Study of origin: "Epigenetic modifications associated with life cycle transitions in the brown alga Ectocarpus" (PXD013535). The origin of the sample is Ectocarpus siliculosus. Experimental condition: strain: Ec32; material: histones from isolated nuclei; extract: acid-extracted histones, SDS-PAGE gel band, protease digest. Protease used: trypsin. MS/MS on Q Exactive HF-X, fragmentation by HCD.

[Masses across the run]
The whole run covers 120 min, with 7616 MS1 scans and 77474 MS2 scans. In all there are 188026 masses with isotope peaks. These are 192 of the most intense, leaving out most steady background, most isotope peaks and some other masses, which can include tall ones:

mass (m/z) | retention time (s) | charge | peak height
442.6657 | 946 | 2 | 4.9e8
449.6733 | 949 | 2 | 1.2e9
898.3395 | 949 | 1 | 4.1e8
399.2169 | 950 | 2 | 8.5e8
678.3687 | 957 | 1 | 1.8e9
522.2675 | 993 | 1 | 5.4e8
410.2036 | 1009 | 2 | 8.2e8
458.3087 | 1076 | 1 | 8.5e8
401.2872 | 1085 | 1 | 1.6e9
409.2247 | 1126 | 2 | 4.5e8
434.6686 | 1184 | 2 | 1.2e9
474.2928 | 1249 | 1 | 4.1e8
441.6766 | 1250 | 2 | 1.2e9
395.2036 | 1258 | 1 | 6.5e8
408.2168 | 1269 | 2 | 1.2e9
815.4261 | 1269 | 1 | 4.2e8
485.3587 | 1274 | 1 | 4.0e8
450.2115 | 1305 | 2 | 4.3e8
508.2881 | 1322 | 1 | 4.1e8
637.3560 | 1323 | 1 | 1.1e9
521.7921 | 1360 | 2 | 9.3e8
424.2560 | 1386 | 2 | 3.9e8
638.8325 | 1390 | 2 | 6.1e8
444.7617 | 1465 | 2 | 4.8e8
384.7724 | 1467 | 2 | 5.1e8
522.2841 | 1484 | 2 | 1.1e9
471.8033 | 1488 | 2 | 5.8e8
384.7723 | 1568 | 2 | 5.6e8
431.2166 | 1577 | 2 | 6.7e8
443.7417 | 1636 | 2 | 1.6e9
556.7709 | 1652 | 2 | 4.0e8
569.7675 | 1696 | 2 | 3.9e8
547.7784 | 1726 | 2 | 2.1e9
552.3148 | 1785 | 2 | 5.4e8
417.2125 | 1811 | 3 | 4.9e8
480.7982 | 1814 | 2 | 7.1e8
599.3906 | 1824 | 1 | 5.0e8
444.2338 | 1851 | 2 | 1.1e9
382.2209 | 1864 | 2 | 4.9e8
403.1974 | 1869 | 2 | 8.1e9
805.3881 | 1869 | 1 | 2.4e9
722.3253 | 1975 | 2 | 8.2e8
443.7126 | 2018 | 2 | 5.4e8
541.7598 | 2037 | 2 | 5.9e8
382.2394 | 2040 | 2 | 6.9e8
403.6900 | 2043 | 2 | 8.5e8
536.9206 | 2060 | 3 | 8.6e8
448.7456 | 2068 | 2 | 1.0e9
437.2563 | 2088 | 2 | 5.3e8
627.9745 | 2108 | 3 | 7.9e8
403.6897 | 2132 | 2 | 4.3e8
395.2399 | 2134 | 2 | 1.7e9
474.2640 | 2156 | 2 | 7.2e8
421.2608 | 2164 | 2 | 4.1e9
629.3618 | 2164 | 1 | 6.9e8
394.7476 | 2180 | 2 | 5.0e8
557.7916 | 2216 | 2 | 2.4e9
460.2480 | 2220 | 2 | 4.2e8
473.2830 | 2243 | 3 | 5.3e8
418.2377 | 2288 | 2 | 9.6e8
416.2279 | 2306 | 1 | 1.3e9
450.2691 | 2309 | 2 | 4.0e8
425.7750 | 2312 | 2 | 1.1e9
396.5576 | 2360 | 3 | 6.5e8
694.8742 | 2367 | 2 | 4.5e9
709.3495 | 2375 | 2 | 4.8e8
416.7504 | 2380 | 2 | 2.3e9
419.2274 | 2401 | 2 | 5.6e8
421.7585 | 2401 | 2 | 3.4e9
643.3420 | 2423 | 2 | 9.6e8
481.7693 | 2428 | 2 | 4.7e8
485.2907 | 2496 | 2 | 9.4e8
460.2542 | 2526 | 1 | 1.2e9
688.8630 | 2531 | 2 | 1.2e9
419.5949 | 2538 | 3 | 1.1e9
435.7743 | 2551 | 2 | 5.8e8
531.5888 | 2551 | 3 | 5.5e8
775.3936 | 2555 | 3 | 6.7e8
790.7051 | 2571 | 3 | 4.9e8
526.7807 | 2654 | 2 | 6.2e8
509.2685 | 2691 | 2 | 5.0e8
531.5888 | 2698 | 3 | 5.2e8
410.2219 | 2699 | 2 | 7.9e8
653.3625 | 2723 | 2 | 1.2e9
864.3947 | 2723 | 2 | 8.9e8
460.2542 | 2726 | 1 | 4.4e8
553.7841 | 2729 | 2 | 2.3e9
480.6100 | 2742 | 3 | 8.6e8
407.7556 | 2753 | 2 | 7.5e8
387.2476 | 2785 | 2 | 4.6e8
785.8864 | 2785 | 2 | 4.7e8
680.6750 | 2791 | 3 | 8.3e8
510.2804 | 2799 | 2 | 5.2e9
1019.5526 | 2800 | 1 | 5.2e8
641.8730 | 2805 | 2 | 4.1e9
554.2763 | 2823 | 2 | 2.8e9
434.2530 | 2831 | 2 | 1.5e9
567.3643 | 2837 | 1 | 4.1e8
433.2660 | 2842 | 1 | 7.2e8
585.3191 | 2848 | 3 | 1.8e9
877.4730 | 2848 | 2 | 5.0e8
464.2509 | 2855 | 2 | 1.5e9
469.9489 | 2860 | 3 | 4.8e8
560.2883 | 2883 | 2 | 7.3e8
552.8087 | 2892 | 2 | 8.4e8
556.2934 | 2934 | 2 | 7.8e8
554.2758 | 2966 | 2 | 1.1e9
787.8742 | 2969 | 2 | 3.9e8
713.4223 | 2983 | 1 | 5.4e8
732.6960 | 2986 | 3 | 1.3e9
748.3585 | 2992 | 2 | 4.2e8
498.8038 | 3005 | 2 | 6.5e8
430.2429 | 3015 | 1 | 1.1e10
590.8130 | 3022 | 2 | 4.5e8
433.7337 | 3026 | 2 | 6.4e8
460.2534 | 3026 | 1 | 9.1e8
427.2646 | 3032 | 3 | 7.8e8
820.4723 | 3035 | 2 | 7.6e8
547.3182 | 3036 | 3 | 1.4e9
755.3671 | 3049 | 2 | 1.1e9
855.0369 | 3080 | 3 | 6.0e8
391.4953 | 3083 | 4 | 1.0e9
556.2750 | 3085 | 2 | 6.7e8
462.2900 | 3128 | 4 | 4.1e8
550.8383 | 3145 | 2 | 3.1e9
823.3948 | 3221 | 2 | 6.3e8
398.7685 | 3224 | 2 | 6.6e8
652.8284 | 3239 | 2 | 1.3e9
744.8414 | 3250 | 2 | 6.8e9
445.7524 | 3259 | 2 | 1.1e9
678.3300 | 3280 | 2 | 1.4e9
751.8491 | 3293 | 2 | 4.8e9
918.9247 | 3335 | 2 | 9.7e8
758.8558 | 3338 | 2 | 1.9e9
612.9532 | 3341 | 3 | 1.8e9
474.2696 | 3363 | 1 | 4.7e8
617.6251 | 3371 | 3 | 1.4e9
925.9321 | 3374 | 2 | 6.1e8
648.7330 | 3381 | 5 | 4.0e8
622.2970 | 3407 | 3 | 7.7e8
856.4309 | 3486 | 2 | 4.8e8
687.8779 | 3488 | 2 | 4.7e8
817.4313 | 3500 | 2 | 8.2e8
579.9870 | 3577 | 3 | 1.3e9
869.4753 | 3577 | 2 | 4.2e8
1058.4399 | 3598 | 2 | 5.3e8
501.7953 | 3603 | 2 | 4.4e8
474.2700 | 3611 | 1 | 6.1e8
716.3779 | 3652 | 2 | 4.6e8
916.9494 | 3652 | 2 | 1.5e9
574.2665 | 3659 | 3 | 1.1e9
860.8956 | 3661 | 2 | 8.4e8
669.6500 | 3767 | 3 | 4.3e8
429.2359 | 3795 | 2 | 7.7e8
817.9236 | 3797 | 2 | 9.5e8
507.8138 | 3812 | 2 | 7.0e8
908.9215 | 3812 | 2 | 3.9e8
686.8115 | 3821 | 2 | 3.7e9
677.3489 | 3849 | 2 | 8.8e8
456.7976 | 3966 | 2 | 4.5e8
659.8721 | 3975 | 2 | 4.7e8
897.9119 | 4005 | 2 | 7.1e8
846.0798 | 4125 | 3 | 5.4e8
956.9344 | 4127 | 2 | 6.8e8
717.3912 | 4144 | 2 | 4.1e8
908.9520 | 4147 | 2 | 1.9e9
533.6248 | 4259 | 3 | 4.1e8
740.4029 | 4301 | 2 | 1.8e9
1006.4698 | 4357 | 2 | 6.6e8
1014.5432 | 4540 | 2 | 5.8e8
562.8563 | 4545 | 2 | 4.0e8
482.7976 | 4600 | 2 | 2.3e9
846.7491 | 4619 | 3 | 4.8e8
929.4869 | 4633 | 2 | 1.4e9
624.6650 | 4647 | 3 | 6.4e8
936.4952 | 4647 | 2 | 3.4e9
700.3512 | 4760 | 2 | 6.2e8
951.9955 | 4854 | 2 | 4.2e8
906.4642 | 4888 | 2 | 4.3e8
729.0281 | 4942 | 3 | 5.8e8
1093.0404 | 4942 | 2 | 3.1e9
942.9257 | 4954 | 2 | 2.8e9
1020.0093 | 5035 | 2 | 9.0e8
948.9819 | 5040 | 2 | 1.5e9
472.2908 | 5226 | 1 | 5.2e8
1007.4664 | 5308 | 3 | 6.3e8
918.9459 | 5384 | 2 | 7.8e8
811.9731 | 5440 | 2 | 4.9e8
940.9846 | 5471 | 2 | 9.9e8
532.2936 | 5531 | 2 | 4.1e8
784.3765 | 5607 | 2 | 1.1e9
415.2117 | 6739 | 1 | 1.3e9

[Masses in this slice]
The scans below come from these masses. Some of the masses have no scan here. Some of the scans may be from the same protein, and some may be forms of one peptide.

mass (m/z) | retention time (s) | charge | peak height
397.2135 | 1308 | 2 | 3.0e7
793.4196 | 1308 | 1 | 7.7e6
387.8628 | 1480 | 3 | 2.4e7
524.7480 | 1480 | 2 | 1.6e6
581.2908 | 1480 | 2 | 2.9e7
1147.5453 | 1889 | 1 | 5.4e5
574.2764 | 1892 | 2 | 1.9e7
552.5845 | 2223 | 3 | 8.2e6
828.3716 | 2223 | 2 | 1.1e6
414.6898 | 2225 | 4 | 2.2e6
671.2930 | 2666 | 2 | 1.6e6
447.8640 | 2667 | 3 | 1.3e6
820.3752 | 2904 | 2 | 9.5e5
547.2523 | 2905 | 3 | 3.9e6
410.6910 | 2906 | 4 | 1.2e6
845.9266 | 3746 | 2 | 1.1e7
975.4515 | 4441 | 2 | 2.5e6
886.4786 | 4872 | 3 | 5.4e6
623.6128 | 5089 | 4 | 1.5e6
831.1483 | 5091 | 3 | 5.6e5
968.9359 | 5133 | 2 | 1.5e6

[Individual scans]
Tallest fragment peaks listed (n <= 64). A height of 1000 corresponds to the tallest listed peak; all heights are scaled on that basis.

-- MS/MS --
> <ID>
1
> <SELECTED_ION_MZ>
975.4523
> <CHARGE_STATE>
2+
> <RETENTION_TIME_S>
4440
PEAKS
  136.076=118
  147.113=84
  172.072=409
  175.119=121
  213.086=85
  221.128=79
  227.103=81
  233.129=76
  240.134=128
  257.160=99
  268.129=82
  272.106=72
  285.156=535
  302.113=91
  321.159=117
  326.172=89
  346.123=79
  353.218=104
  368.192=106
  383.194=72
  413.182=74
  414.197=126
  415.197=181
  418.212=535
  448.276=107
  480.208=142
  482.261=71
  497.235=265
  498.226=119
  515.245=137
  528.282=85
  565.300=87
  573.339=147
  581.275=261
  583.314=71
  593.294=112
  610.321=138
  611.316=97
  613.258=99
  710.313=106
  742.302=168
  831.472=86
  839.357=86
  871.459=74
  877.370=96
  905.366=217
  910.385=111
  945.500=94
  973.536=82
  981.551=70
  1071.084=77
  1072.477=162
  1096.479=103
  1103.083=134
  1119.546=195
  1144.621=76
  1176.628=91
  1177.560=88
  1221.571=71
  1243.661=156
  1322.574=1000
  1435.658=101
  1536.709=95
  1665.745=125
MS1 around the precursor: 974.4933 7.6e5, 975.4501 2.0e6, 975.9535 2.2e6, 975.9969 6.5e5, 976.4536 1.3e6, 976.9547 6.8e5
Assignment: NGIETLPEWAEEYPC[+71.0371]K
Assignment confidence: 0.90
Matched peaks:
  1322.57 y10
  285.16 b3
  418.21 y3
  172.07 b2
  497.24 b5-H2O
  581.28 y4
  742.30 internal PEWAEE
  610.32 b6-H2O
  515.25 b5
  414.20 b4
  1665.75 y13
  136.08 immonium Y
  321.16 y2
  710.31 y5
  1096.48 y8
  1435.66 y11
  613.26 y9++
  257.16 a3
  1536.71 y12
  839.36 y6
  147.11 y1
  268.13 b3-NH3
  227.10 internal PE
  413.18 internal PEW
  272.11 internal PC[+71.0371]

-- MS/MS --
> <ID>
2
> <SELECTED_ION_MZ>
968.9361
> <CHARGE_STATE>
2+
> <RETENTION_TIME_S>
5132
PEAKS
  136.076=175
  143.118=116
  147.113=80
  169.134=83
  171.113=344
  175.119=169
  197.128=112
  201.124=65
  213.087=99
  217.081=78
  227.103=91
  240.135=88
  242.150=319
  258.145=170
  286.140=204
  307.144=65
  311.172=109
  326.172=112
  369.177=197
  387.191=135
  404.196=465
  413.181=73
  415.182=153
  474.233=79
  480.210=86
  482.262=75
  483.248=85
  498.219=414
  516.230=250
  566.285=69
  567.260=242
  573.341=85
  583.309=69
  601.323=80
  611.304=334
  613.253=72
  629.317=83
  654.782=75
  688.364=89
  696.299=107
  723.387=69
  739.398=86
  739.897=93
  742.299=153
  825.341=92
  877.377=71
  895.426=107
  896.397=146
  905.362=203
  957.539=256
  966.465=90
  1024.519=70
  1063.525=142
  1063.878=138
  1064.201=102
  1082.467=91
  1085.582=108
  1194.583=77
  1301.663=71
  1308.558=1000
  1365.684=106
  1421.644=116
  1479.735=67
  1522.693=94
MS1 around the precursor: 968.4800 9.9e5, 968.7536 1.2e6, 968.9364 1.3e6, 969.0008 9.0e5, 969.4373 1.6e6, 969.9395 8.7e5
Assignment: N[+0.9840]GIETLPEWAEEYPC[+57.0215]K
Assignment confidence: 0.98
Matched peaks:
  1308.56 y10
  404.20 y3
  498.22 b5-H2O
  171.11 internal GI
  611.30 b6-H2O
  516.23 b5
  567.26 y4
  286.14 b3
  136.08 immonium Y
  258.15 a3
  415.18 b4
  387.19 a4
  1421.64 y11
  143.12 internal GI-CO
  696.30 y5
  1522.69 y12
  825.34 y6
  1082.47 y8
  227.10 internal PE
  629.32 b6
  601.32 a6
  147.11 y1
  654.78 y10++
  413.18 internal PEW
  307.14 y2

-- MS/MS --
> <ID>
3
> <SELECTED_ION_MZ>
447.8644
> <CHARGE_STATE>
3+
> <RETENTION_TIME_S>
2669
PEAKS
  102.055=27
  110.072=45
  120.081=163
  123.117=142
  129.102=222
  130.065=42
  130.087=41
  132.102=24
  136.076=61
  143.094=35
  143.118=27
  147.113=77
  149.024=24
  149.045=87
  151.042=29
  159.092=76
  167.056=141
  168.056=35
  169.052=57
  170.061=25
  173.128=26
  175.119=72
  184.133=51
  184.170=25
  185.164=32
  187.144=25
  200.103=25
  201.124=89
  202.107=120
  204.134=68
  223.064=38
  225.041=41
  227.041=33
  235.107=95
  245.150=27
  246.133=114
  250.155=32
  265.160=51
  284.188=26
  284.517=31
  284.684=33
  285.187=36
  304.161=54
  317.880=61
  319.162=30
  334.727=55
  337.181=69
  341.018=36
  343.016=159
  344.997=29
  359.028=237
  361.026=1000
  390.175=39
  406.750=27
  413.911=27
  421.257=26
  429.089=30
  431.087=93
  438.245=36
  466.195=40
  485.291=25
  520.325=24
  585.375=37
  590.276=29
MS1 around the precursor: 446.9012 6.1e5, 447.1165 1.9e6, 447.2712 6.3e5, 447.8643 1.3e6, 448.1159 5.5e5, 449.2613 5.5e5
Assignment: DFKPSDWM[+15.9949]DGK
Assignment confidence: 0.90
Matched peaks:
  129.10 y1-H2O
  120.08 immonium F
  235.11 a2
  147.11 y1
  159.09 immonium W
  204.13 y2
  130.09 y1-NH3
  466.20 y4
  319.16 y3

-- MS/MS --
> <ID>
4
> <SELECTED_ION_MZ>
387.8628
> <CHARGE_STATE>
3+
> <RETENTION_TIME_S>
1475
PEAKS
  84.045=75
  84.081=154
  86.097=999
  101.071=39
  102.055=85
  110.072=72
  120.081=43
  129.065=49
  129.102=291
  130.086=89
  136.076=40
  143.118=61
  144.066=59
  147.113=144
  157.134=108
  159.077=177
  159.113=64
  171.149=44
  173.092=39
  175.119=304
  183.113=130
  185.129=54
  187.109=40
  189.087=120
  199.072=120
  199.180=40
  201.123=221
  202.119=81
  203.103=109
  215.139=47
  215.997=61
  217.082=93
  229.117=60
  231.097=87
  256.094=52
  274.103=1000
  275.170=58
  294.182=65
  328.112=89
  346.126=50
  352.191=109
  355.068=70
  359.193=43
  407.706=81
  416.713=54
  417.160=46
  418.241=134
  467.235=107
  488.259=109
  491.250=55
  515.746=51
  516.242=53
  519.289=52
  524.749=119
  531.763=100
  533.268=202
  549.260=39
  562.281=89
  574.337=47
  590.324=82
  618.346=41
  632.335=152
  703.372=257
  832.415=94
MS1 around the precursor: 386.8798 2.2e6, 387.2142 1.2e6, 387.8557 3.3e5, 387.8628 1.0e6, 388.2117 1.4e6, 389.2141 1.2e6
Assignment: LDTEAVDKDR
Assignment confidence: 0.99
Matched peaks:
  86.10 immonium L/I
  175.12 y1
  703.37 y6
  201.12 a2
  533.27 y4
  84.08 immonium K-NH3
  632.34 y5
  418.24 y3
  524.75 y9++
  352.19 y6++
  467.24 y8++
  832.42 y7
  328.11 internal DTE-H2O
  102.06 immonium E
  407.71 y7-H2O++
  84.05 immonium E-H2O
  229.12 b2
  416.71 y7++
  516.24 y4-NH3
  515.75 y9-H2O++
  346.13 internal DTE
  417.16 internal DTEA

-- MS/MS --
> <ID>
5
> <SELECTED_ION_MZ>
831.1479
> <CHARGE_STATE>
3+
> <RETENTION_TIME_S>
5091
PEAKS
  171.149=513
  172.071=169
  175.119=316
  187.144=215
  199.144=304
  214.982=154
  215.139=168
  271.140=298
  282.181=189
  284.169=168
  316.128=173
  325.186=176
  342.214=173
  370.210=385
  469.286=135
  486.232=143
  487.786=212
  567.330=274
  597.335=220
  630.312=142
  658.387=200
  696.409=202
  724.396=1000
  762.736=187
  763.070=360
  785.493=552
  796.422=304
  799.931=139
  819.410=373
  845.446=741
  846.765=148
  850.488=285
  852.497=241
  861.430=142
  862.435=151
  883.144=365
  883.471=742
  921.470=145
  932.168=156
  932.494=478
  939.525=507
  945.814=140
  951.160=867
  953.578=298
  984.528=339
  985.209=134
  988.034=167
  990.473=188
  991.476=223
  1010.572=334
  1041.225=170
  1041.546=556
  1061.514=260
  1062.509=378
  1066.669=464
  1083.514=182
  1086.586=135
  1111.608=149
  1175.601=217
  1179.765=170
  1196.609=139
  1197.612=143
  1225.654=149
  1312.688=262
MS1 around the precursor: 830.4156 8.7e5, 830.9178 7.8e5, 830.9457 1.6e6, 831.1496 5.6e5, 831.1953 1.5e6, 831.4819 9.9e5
Assignment: KVSPFLIPALISNTASGVVAIEHK
Assignment confidence: 0.99
Matched peaks:
  785.49 b7
  939.53 y9
  1066.67 b10
  1010.57 y10
  953.58 b9
  1312.69 y13
  852.50 y8
  597.34 y5
  696.41 y6
  282.18 internal IPA
  1179.77 b11
  284.17 y2
  1111.61 y11
  1225.65 y12

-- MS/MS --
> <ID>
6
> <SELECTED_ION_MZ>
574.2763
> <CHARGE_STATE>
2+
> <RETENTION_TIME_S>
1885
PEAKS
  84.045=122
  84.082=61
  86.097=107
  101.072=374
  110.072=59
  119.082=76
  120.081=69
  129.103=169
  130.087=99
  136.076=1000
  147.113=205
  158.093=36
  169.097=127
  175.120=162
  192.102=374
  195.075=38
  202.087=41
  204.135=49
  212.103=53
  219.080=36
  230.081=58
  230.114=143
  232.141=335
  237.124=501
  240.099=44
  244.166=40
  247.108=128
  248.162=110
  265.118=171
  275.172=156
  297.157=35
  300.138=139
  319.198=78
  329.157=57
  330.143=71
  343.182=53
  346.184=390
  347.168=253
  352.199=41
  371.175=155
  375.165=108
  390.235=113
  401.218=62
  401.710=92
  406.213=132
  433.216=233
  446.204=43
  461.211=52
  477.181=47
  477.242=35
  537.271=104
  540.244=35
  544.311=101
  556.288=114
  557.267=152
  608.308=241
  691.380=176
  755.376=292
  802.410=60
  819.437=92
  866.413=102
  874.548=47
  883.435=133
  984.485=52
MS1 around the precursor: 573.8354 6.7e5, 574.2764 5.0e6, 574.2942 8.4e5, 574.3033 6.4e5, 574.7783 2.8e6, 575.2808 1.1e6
Assignment: YTQFAM[+15.9949]AATK
Assignment confidence: 0.99
Matched peaks:
  136.08 immonium Y
  237.12 a2
  101.07 immonium Q
  755.38 y7
  608.31 y6
  433.22 y8-H2O++
  147.11 y1
  691.38 y7-CH4SO
  265.12 b2
  129.10 y1-H2O
  230.11 internal TQ
  883.44 y8
  247.11 b2-H2O
  84.05 immonium Q-NH3
  390.24 y4
  248.16 y2
  375.17 b3-H2O
  537.27 y5
  866.41 y8-NH3
  544.31 y6-CH4SO
  130.09 y1-NH3
  819.44 y8-CH4SO
  319.20 y3
  120.08 immonium F
  84.08 immonium K-NH3
  212.10 internal TQ-H2O
  984.49 y9
  219.08 internal AM[+15.9949]
  540.24 b4

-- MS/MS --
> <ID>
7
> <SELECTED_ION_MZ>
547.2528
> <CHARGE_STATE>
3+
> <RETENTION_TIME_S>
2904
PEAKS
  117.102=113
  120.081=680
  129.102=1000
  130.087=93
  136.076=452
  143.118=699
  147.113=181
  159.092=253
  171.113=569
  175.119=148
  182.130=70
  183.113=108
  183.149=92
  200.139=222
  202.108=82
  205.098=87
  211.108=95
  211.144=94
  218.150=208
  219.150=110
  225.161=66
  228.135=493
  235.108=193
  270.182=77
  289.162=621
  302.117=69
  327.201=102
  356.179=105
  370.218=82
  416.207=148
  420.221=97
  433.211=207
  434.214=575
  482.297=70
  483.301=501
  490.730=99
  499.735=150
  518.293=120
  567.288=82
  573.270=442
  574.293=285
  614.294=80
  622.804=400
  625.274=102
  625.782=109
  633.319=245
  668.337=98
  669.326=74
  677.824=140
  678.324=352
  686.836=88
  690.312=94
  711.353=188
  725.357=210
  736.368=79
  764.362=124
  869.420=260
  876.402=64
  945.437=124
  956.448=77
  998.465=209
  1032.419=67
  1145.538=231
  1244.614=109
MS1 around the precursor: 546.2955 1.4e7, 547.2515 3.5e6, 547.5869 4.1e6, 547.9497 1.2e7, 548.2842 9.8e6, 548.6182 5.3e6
Assignment: DFKPSDWMDGKDAK
Assignment confidence: 0.99
Matched peaks:
  129.10 y1-H2O
  120.08 immonium F
  159.09 immonium W
  633.32 y6
  200.14 y2-H2O
  218.15 y2
  235.11 a2
  147.11 y1
  764.36 y7
  518.29 y5
  625.27 y11++
  690.31 b6
  130.09 y1-NH3
Further peaks fit a co-eluting peptide: FGYGTFGSTR, 2+, precursor 546.76. Ions: y1 175.12, b2 205.10, y4 420.22, y5 567.29, y6 668.34, y7 725.36, y9 945.44

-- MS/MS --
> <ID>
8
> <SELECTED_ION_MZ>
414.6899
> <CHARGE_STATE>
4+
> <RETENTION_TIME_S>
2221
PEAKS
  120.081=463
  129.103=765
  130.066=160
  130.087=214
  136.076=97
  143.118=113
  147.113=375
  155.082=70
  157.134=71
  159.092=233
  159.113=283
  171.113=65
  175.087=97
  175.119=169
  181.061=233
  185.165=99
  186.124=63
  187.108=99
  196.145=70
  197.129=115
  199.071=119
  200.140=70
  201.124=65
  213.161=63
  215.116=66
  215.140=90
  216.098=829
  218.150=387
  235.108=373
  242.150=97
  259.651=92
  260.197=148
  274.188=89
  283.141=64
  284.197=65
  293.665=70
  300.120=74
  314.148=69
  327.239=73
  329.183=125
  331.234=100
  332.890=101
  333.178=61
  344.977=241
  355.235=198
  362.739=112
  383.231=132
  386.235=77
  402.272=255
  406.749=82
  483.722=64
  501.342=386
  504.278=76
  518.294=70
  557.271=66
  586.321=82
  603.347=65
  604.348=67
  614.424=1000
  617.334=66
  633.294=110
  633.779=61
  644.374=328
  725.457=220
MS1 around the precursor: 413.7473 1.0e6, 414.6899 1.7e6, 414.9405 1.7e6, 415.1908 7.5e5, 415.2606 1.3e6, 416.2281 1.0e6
Relative to scan 7, this peptide measures about 15.99 Da heavier. The peaks in common include that scan's y1, y2 and y5.
Assignment: DFKPSDWM[+15.9949]DGKDAK
Assignment confidence: 0.90
Matched peaks:
  129.10 y1-H2O
  120.08 immonium F
  218.15 y2
  147.11 y1
  235.11 a2
  159.09 immonium W
  130.09 y1-NH3
  259.65 y5++
  300.12 internal PSD
  200.14 y2-H2O
  518.29 y5
  557.27 b5-H2O
  201.12 y2-NH3
  483.72 y8++
  333.18 y3

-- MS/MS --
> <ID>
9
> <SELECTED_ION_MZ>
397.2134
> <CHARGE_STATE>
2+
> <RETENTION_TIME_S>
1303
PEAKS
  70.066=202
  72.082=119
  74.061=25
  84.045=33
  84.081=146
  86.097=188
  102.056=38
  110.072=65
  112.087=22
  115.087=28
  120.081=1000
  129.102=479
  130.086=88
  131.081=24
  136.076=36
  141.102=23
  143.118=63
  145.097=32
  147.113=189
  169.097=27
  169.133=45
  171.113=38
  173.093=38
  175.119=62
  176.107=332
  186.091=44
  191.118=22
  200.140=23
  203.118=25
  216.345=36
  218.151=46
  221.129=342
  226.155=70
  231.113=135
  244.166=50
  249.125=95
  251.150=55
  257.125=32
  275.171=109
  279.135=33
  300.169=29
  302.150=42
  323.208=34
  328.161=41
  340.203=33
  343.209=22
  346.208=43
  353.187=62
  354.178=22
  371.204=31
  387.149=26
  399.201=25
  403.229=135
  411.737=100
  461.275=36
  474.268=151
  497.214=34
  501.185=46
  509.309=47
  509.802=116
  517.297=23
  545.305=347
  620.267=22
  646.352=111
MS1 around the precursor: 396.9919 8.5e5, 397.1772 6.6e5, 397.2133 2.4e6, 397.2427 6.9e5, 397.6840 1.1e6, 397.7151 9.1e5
Assignment: FTAAGAGAK
Assignment confidence: 0.99
Matched peaks:
  120.08 immonium F
  129.10 y1-H2O
  545.31 y7
  221.13 a2
  147.11 y1
  474.27 y6
  84.08 immonium K-NH3
  231.11 b2-H2O
  403.23 y5
  646.35 y8
  275.17 y3
  249.13 b2
  130.09 y1-NH3
  218.15 y2
  346.21 y4
  302.15 b3-H2O
  173.09 internal TA
  257.13 internal AGAG
  145.10 internal TA-CO
  74.06 immonium T
  200.14 y2-H2O

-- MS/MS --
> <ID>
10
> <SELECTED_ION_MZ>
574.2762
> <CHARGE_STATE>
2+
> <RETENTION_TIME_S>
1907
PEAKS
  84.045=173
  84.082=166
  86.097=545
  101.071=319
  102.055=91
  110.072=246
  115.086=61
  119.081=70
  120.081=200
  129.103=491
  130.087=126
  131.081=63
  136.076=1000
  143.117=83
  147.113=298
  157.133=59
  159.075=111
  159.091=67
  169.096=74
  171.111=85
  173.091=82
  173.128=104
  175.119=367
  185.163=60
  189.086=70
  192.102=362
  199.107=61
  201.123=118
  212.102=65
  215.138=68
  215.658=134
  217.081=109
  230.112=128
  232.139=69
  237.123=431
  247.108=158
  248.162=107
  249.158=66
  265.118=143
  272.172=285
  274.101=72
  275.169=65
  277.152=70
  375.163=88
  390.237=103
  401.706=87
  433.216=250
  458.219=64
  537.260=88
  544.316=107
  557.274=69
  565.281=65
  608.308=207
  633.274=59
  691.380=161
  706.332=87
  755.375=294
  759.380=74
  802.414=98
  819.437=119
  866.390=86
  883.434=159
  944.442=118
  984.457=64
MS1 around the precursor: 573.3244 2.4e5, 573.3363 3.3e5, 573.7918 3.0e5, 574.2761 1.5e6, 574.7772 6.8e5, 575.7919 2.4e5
The same precursor as scan 6 and at about the same time. Shared peaks include scan 6's b2, y1, y2, y4, y6, y7 and y8.
Assignment: YTQFAM[+15.9949]AATK
Assignment confidence: 0.99
Matched peaks:
  136.08 immonium Y
  129.10 y1-H2O
  237.12 a2
  101.07 immonium Q
  147.11 y1
  755.38 y7
  433.22 y8-H2O++
  608.31 y6
  120.08 immonium F
  84.05 immonium Q-NH3
  84.08 immonium K-NH3
  691.38 y7-CH4SO
  883.43 y8
  247.11 b2-H2O
  265.12 b2
  130.09 y1-NH3
  819.44 y8-CH4SO
  248.16 y2
  390.24 y4
  375.16 b3-H2O

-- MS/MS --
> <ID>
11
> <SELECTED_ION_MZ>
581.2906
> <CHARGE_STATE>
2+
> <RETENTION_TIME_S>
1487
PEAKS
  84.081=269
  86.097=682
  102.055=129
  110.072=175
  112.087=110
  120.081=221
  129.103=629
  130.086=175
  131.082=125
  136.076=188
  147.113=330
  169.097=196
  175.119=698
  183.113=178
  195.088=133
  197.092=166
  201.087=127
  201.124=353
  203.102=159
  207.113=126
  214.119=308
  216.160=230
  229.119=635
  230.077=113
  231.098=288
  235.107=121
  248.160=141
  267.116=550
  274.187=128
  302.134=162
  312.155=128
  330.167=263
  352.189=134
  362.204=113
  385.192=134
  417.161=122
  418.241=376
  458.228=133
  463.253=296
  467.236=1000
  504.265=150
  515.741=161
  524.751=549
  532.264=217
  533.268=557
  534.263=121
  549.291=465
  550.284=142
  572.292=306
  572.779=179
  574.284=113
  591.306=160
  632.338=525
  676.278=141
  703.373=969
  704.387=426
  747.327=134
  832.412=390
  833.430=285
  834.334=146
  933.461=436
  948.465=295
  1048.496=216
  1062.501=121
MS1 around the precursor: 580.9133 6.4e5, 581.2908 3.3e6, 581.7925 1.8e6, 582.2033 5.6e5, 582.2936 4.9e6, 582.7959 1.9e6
Same neutral mass as scan 4, at another charge and at about the same time. The peaks in common include scan 4's y3, y4, y5, y6, y6++, y7, y8++ and y9++.
Assignment: LDTEAVDKDR
Assignment confidence: 0.99
Matched peaks:
  467.24 y8++
  703.37 y6
  175.12 y1
  86.10 immonium L/I
  229.12 b2
  533.27 y4
  524.75 y9++
  632.34 y5
  933.46 y8
  832.41 y7
  418.24 y3
  201.12 a2
  572.29 precursor-H2O++
  231.10 internal TE
  84.08 immonium K-NH3
  330.17 b3
  1048.50 y9
  572.78 precursor-NH3++
  302.13 internal TEA
  515.74 y9-H2O++
  203.10 internal TE-CO
  352.19 y6++
  458.23 y8-H2O++
  102.06 immonium E
  312.16 b3-H2O
  201.09 internal EA
  417.16 internal DTEA
  112.09 immonium R-NH3

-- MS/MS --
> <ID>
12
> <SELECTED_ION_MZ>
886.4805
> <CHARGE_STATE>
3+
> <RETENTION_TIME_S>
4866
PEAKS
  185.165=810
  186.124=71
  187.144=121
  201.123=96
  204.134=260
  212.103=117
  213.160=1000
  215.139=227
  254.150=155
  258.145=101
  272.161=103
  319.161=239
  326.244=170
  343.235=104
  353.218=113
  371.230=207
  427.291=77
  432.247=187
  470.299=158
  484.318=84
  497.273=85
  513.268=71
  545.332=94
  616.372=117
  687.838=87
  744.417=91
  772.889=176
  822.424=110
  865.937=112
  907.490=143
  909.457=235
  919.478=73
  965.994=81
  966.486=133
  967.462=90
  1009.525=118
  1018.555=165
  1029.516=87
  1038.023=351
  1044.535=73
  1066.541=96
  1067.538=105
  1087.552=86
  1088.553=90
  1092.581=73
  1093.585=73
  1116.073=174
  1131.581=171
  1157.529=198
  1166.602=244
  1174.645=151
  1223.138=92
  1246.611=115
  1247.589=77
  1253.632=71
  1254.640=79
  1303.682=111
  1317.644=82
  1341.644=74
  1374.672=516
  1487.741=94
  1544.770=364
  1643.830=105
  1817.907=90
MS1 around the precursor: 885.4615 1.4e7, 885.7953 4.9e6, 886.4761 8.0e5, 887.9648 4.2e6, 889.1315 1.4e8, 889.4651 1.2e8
Assignment: IVITGVGSLSSVGIGADSHYQALLDGK
Assignment confidence: 0.99
Matched peaks:
  213.16 b2
  185.17 a2
  1374.67 y13
  1544.77 y15
  1038.02 y21++
  204.13 y2
  1166.60 y24++
  319.16 y3
  909.46 y18++
  215.14 internal IT
  371.23 internal VITG
  432.25 y4
  772.89 y15++
  1116.07 y23++
  1131.58 y10
  326.24 b3
  254.15 internal ITG-H2O
  907.49 y8
  187.14 internal IT-CO
  1009.53 y20++
  616.37 y6
  1246.61 y11
  865.94 y17++
  822.42 y16++
  1643.83 y16
  272.16 internal ITG
  258.15 internal TGV
  201.12 internal SL
  545.33 y5
  1487.74 y14
  1223.14 y25++
  744.42 y7
  1817.91 y18
  687.84 y13++
  1029.52 y21-NH3++
  1087.55 y22++
  484.32 b5
  1317.64 y12
  965.99 y19++
  427.29 b4
  1044.54 y9
  186.12 y2-H2O

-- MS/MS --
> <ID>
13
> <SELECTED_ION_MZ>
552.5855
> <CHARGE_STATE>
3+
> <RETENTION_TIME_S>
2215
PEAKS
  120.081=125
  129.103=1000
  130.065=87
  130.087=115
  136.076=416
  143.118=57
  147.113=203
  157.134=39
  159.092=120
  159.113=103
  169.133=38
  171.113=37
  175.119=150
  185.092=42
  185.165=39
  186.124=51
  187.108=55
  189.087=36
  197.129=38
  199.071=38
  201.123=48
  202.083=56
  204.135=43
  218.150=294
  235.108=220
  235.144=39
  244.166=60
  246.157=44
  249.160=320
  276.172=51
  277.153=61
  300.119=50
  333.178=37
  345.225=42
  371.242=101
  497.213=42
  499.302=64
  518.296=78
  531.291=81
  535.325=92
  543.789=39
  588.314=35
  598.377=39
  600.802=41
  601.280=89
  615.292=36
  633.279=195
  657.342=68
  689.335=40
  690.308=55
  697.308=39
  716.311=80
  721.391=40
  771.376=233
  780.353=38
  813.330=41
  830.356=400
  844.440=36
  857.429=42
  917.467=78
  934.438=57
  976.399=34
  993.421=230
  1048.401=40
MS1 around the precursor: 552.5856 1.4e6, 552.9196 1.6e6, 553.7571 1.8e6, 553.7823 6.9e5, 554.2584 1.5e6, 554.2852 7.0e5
The same neutral mass as scan 8, at another charge and at about the same time. Recurring here: scan 8's y1, y2, y3 and y5.
Assignment: DFKPSDWM[+15.9949]DGKDAK
Assignment confidence: 0.99
Matched peaks:
  129.10 y1-H2O
  218.15 y2
  235.11 a2
  147.11 y1
  633.28 y11++
  120.08 immonium F
  159.09 immonium W
  130.09 y1-NH3
  601.28 y11-CH4SO++
  518.30 y5
  690.31 b6
  300.12 internal PSD
  201.12 y2-NH3
  780.35 y7
  333.18 y3

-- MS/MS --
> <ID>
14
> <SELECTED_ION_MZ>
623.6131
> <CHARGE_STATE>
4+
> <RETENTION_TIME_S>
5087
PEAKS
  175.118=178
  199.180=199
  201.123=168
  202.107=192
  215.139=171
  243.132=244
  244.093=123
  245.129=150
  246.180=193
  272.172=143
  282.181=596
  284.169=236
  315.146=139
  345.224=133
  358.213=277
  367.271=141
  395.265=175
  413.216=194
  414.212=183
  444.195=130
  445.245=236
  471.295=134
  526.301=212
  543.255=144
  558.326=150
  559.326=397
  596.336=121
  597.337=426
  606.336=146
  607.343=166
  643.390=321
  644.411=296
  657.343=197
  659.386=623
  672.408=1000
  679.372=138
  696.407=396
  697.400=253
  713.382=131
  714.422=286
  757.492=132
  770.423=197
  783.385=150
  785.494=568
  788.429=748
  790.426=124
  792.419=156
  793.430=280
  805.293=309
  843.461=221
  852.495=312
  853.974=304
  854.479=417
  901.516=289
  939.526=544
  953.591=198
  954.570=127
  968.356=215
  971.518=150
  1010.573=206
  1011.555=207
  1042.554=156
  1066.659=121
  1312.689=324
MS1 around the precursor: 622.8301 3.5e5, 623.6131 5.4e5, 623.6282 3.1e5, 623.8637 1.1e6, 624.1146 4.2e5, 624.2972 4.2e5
The same neutral mass as scan 5, at another charge and at about the same time. The peaks in common include that scan's b10, y2, y5, y6, y8, y9, y10 and y13.
Assignment: KVSPFLIPALISNTASGVVAIEHK
Assignment confidence: 0.99
Matched peaks:
  672.41 b6
  282.18 internal IPA
  785.49 b7
  939.53 y9
  597.34 y5
  854.48 y17++ M+1
  559.33 b5
  696.41 y6
  1312.69 y13
  852.50 y8
  853.97 y17++
  644.41 a6
  901.52 y18-H2O++
  358.21 internal PFL
  445.25 internal SPFL
  284.17 y2
  526.30 y4
  1010.57 y10
  953.59 b9
  413.22 y3
  395.27 internal LIPA
  607.34 y18+++
  679.37 y6-NH3
  471.30 internal PFLI
  713.38 y14++
  1066.66 b10

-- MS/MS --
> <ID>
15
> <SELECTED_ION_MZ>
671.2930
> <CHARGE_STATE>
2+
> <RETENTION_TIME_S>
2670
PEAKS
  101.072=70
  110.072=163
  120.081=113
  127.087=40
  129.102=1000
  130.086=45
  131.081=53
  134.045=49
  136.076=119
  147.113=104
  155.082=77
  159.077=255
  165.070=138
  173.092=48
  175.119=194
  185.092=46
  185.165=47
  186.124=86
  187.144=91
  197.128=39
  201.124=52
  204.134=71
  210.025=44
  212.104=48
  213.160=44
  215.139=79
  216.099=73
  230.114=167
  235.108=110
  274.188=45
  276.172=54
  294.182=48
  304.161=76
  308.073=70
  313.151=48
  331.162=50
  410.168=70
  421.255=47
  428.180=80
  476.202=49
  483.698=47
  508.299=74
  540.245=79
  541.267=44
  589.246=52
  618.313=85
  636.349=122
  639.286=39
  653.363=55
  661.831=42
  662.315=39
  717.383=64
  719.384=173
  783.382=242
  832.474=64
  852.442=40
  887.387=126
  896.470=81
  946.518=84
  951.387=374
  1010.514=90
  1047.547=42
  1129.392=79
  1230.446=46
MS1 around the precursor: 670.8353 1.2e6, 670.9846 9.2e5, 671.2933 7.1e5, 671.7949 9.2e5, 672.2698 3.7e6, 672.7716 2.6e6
Compared with scan 13, the neutral mass is about 314.16 Da lighter. The peaks in common include scan 13's y1. Shifted by that mass, divided by the ion's charge: that scan's y5 to 204.13 (y2 here), y11++ to 476.20 (y8++ here).
Assignment: DFKPSDWM[+15.9949]DGK
Assignment confidence: 0.90
Matched peaks:
  129.10 y1-H2O
  951.39 y8
  887.39 y8-CH4SO
  120.08 immonium F
  235.11 a2
  147.11 y1
  186.12 y2-H2O
  540.25 y9++
  204.13 y2
  476.20 y8++
  130.09 y1-NH3
Further peaks fit a co-eluting peptide: TGATNIM[+15.9949]QSFVR, 2+, precursor 670.83. Ions: b2 159.08, y1 175.12, b3 230.11, y2 274.19, b4 331.16, y3 421.26, y5 636.35, y6 783.38, y7 896.47, y8 1010.51

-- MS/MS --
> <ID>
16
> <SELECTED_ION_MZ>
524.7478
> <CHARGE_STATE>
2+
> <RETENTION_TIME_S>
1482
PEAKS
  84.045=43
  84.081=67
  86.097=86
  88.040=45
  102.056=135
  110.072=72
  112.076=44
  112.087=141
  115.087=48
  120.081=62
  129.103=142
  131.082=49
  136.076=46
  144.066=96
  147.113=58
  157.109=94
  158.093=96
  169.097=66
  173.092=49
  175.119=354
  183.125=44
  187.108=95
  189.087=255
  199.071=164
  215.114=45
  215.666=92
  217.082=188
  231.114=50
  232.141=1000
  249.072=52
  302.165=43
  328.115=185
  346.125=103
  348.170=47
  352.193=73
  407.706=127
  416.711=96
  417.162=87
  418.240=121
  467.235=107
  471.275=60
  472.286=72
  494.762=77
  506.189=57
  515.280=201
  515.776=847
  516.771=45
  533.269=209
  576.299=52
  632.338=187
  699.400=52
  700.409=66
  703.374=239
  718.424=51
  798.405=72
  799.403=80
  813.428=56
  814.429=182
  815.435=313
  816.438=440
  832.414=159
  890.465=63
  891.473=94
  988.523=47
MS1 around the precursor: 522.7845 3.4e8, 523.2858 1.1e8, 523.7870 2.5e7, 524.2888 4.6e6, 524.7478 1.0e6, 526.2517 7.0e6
Compared with scan 4, the neutral mass is about 113.09 Da lighter. The two peak together, so the shorter may have broken off the longer in the ion source. The peaks in common include that scan's y3, y4, y5, y6, y6++, y7, y7++ and y8++.
Assignment: DTEAVDKDR
Assignment confidence: 0.99
Matched peaks:
  175.12 y1
  189.09 a2
  703.37 y6
  533.27 y4
  217.08 b2
  632.34 y5
  328.12 b3-H2O
  199.07 b2-H2O
  832.41 y7
  112.09 immonium R-NH3
  102.06 immonium E
  407.71 y7-H2O++
  418.24 y3
  467.24 y8++
  346.13 b3
  416.71 y7++
  158.09 y1-NH3
  157.11 y1-H2O
  417.16 b4
  352.19 y6++
  84.08 immonium K-NH3
  88.04 a1
  84.05 immonium E-H2O

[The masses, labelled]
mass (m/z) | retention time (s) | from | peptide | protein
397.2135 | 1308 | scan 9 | FTAAGAGAK | KAS
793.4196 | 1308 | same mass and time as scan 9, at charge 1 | FTAAGAGAK | KAS
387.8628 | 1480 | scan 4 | LDTEAVDKDR | KAS
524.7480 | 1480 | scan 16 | DTEAVDKDR | KAS
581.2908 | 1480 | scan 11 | LDTEAVDKDR | KAS
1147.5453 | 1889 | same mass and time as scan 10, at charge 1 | YTQFAM[+15.9949]AATK | KAS
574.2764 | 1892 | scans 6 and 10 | YTQFAM[+15.9949]AATK | KAS
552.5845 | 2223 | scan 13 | DFKPSDWM[+15.9949]DGKDAK | KAS
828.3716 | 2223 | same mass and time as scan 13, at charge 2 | DFKPSDWM[+15.9949]DGKDAK | KAS
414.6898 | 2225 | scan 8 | DFKPSDWM[+15.9949]DGKDAK | KAS
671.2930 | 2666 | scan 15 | DFKPSDWM[+15.9949]DGK | KAS
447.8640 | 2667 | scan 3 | DFKPSDWM[+15.9949]DGK | KAS
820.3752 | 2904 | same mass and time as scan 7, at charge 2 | DFKPSDWMDGKDAK | KAS
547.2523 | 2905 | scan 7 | DFKPSDWMDGKDAK | KAS
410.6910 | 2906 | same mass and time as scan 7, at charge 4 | DFKPSDWMDGKDAK | KAS
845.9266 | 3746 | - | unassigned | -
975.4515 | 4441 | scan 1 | NGIETLPEWAEEYPC[+71.0371]K | KAS
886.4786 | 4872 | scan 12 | IVITGVGSLSSVGIGADSHYQALLDGK | KAS
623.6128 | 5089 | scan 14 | KVSPFLIPALISNTASGVVAIEHK | KAS
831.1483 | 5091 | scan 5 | KVSPFLIPALISNTASGVVAIEHK | KAS
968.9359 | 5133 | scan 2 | N[+0.9840]GIETLPEWAEEYPC[+57.0215]K | KAS

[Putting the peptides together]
- Scans 1, 2, 3, 4, 5, 6, 7, 8, 9, 10, 11, 12, 13, 14, 15 and 16: 9 peptides of Nodulation protein E (KAS, D8LRQ2). These scans cover residues 69-111, 118-131, 136-145, 153-162, 184-192 and 196-219 of its 489 residues.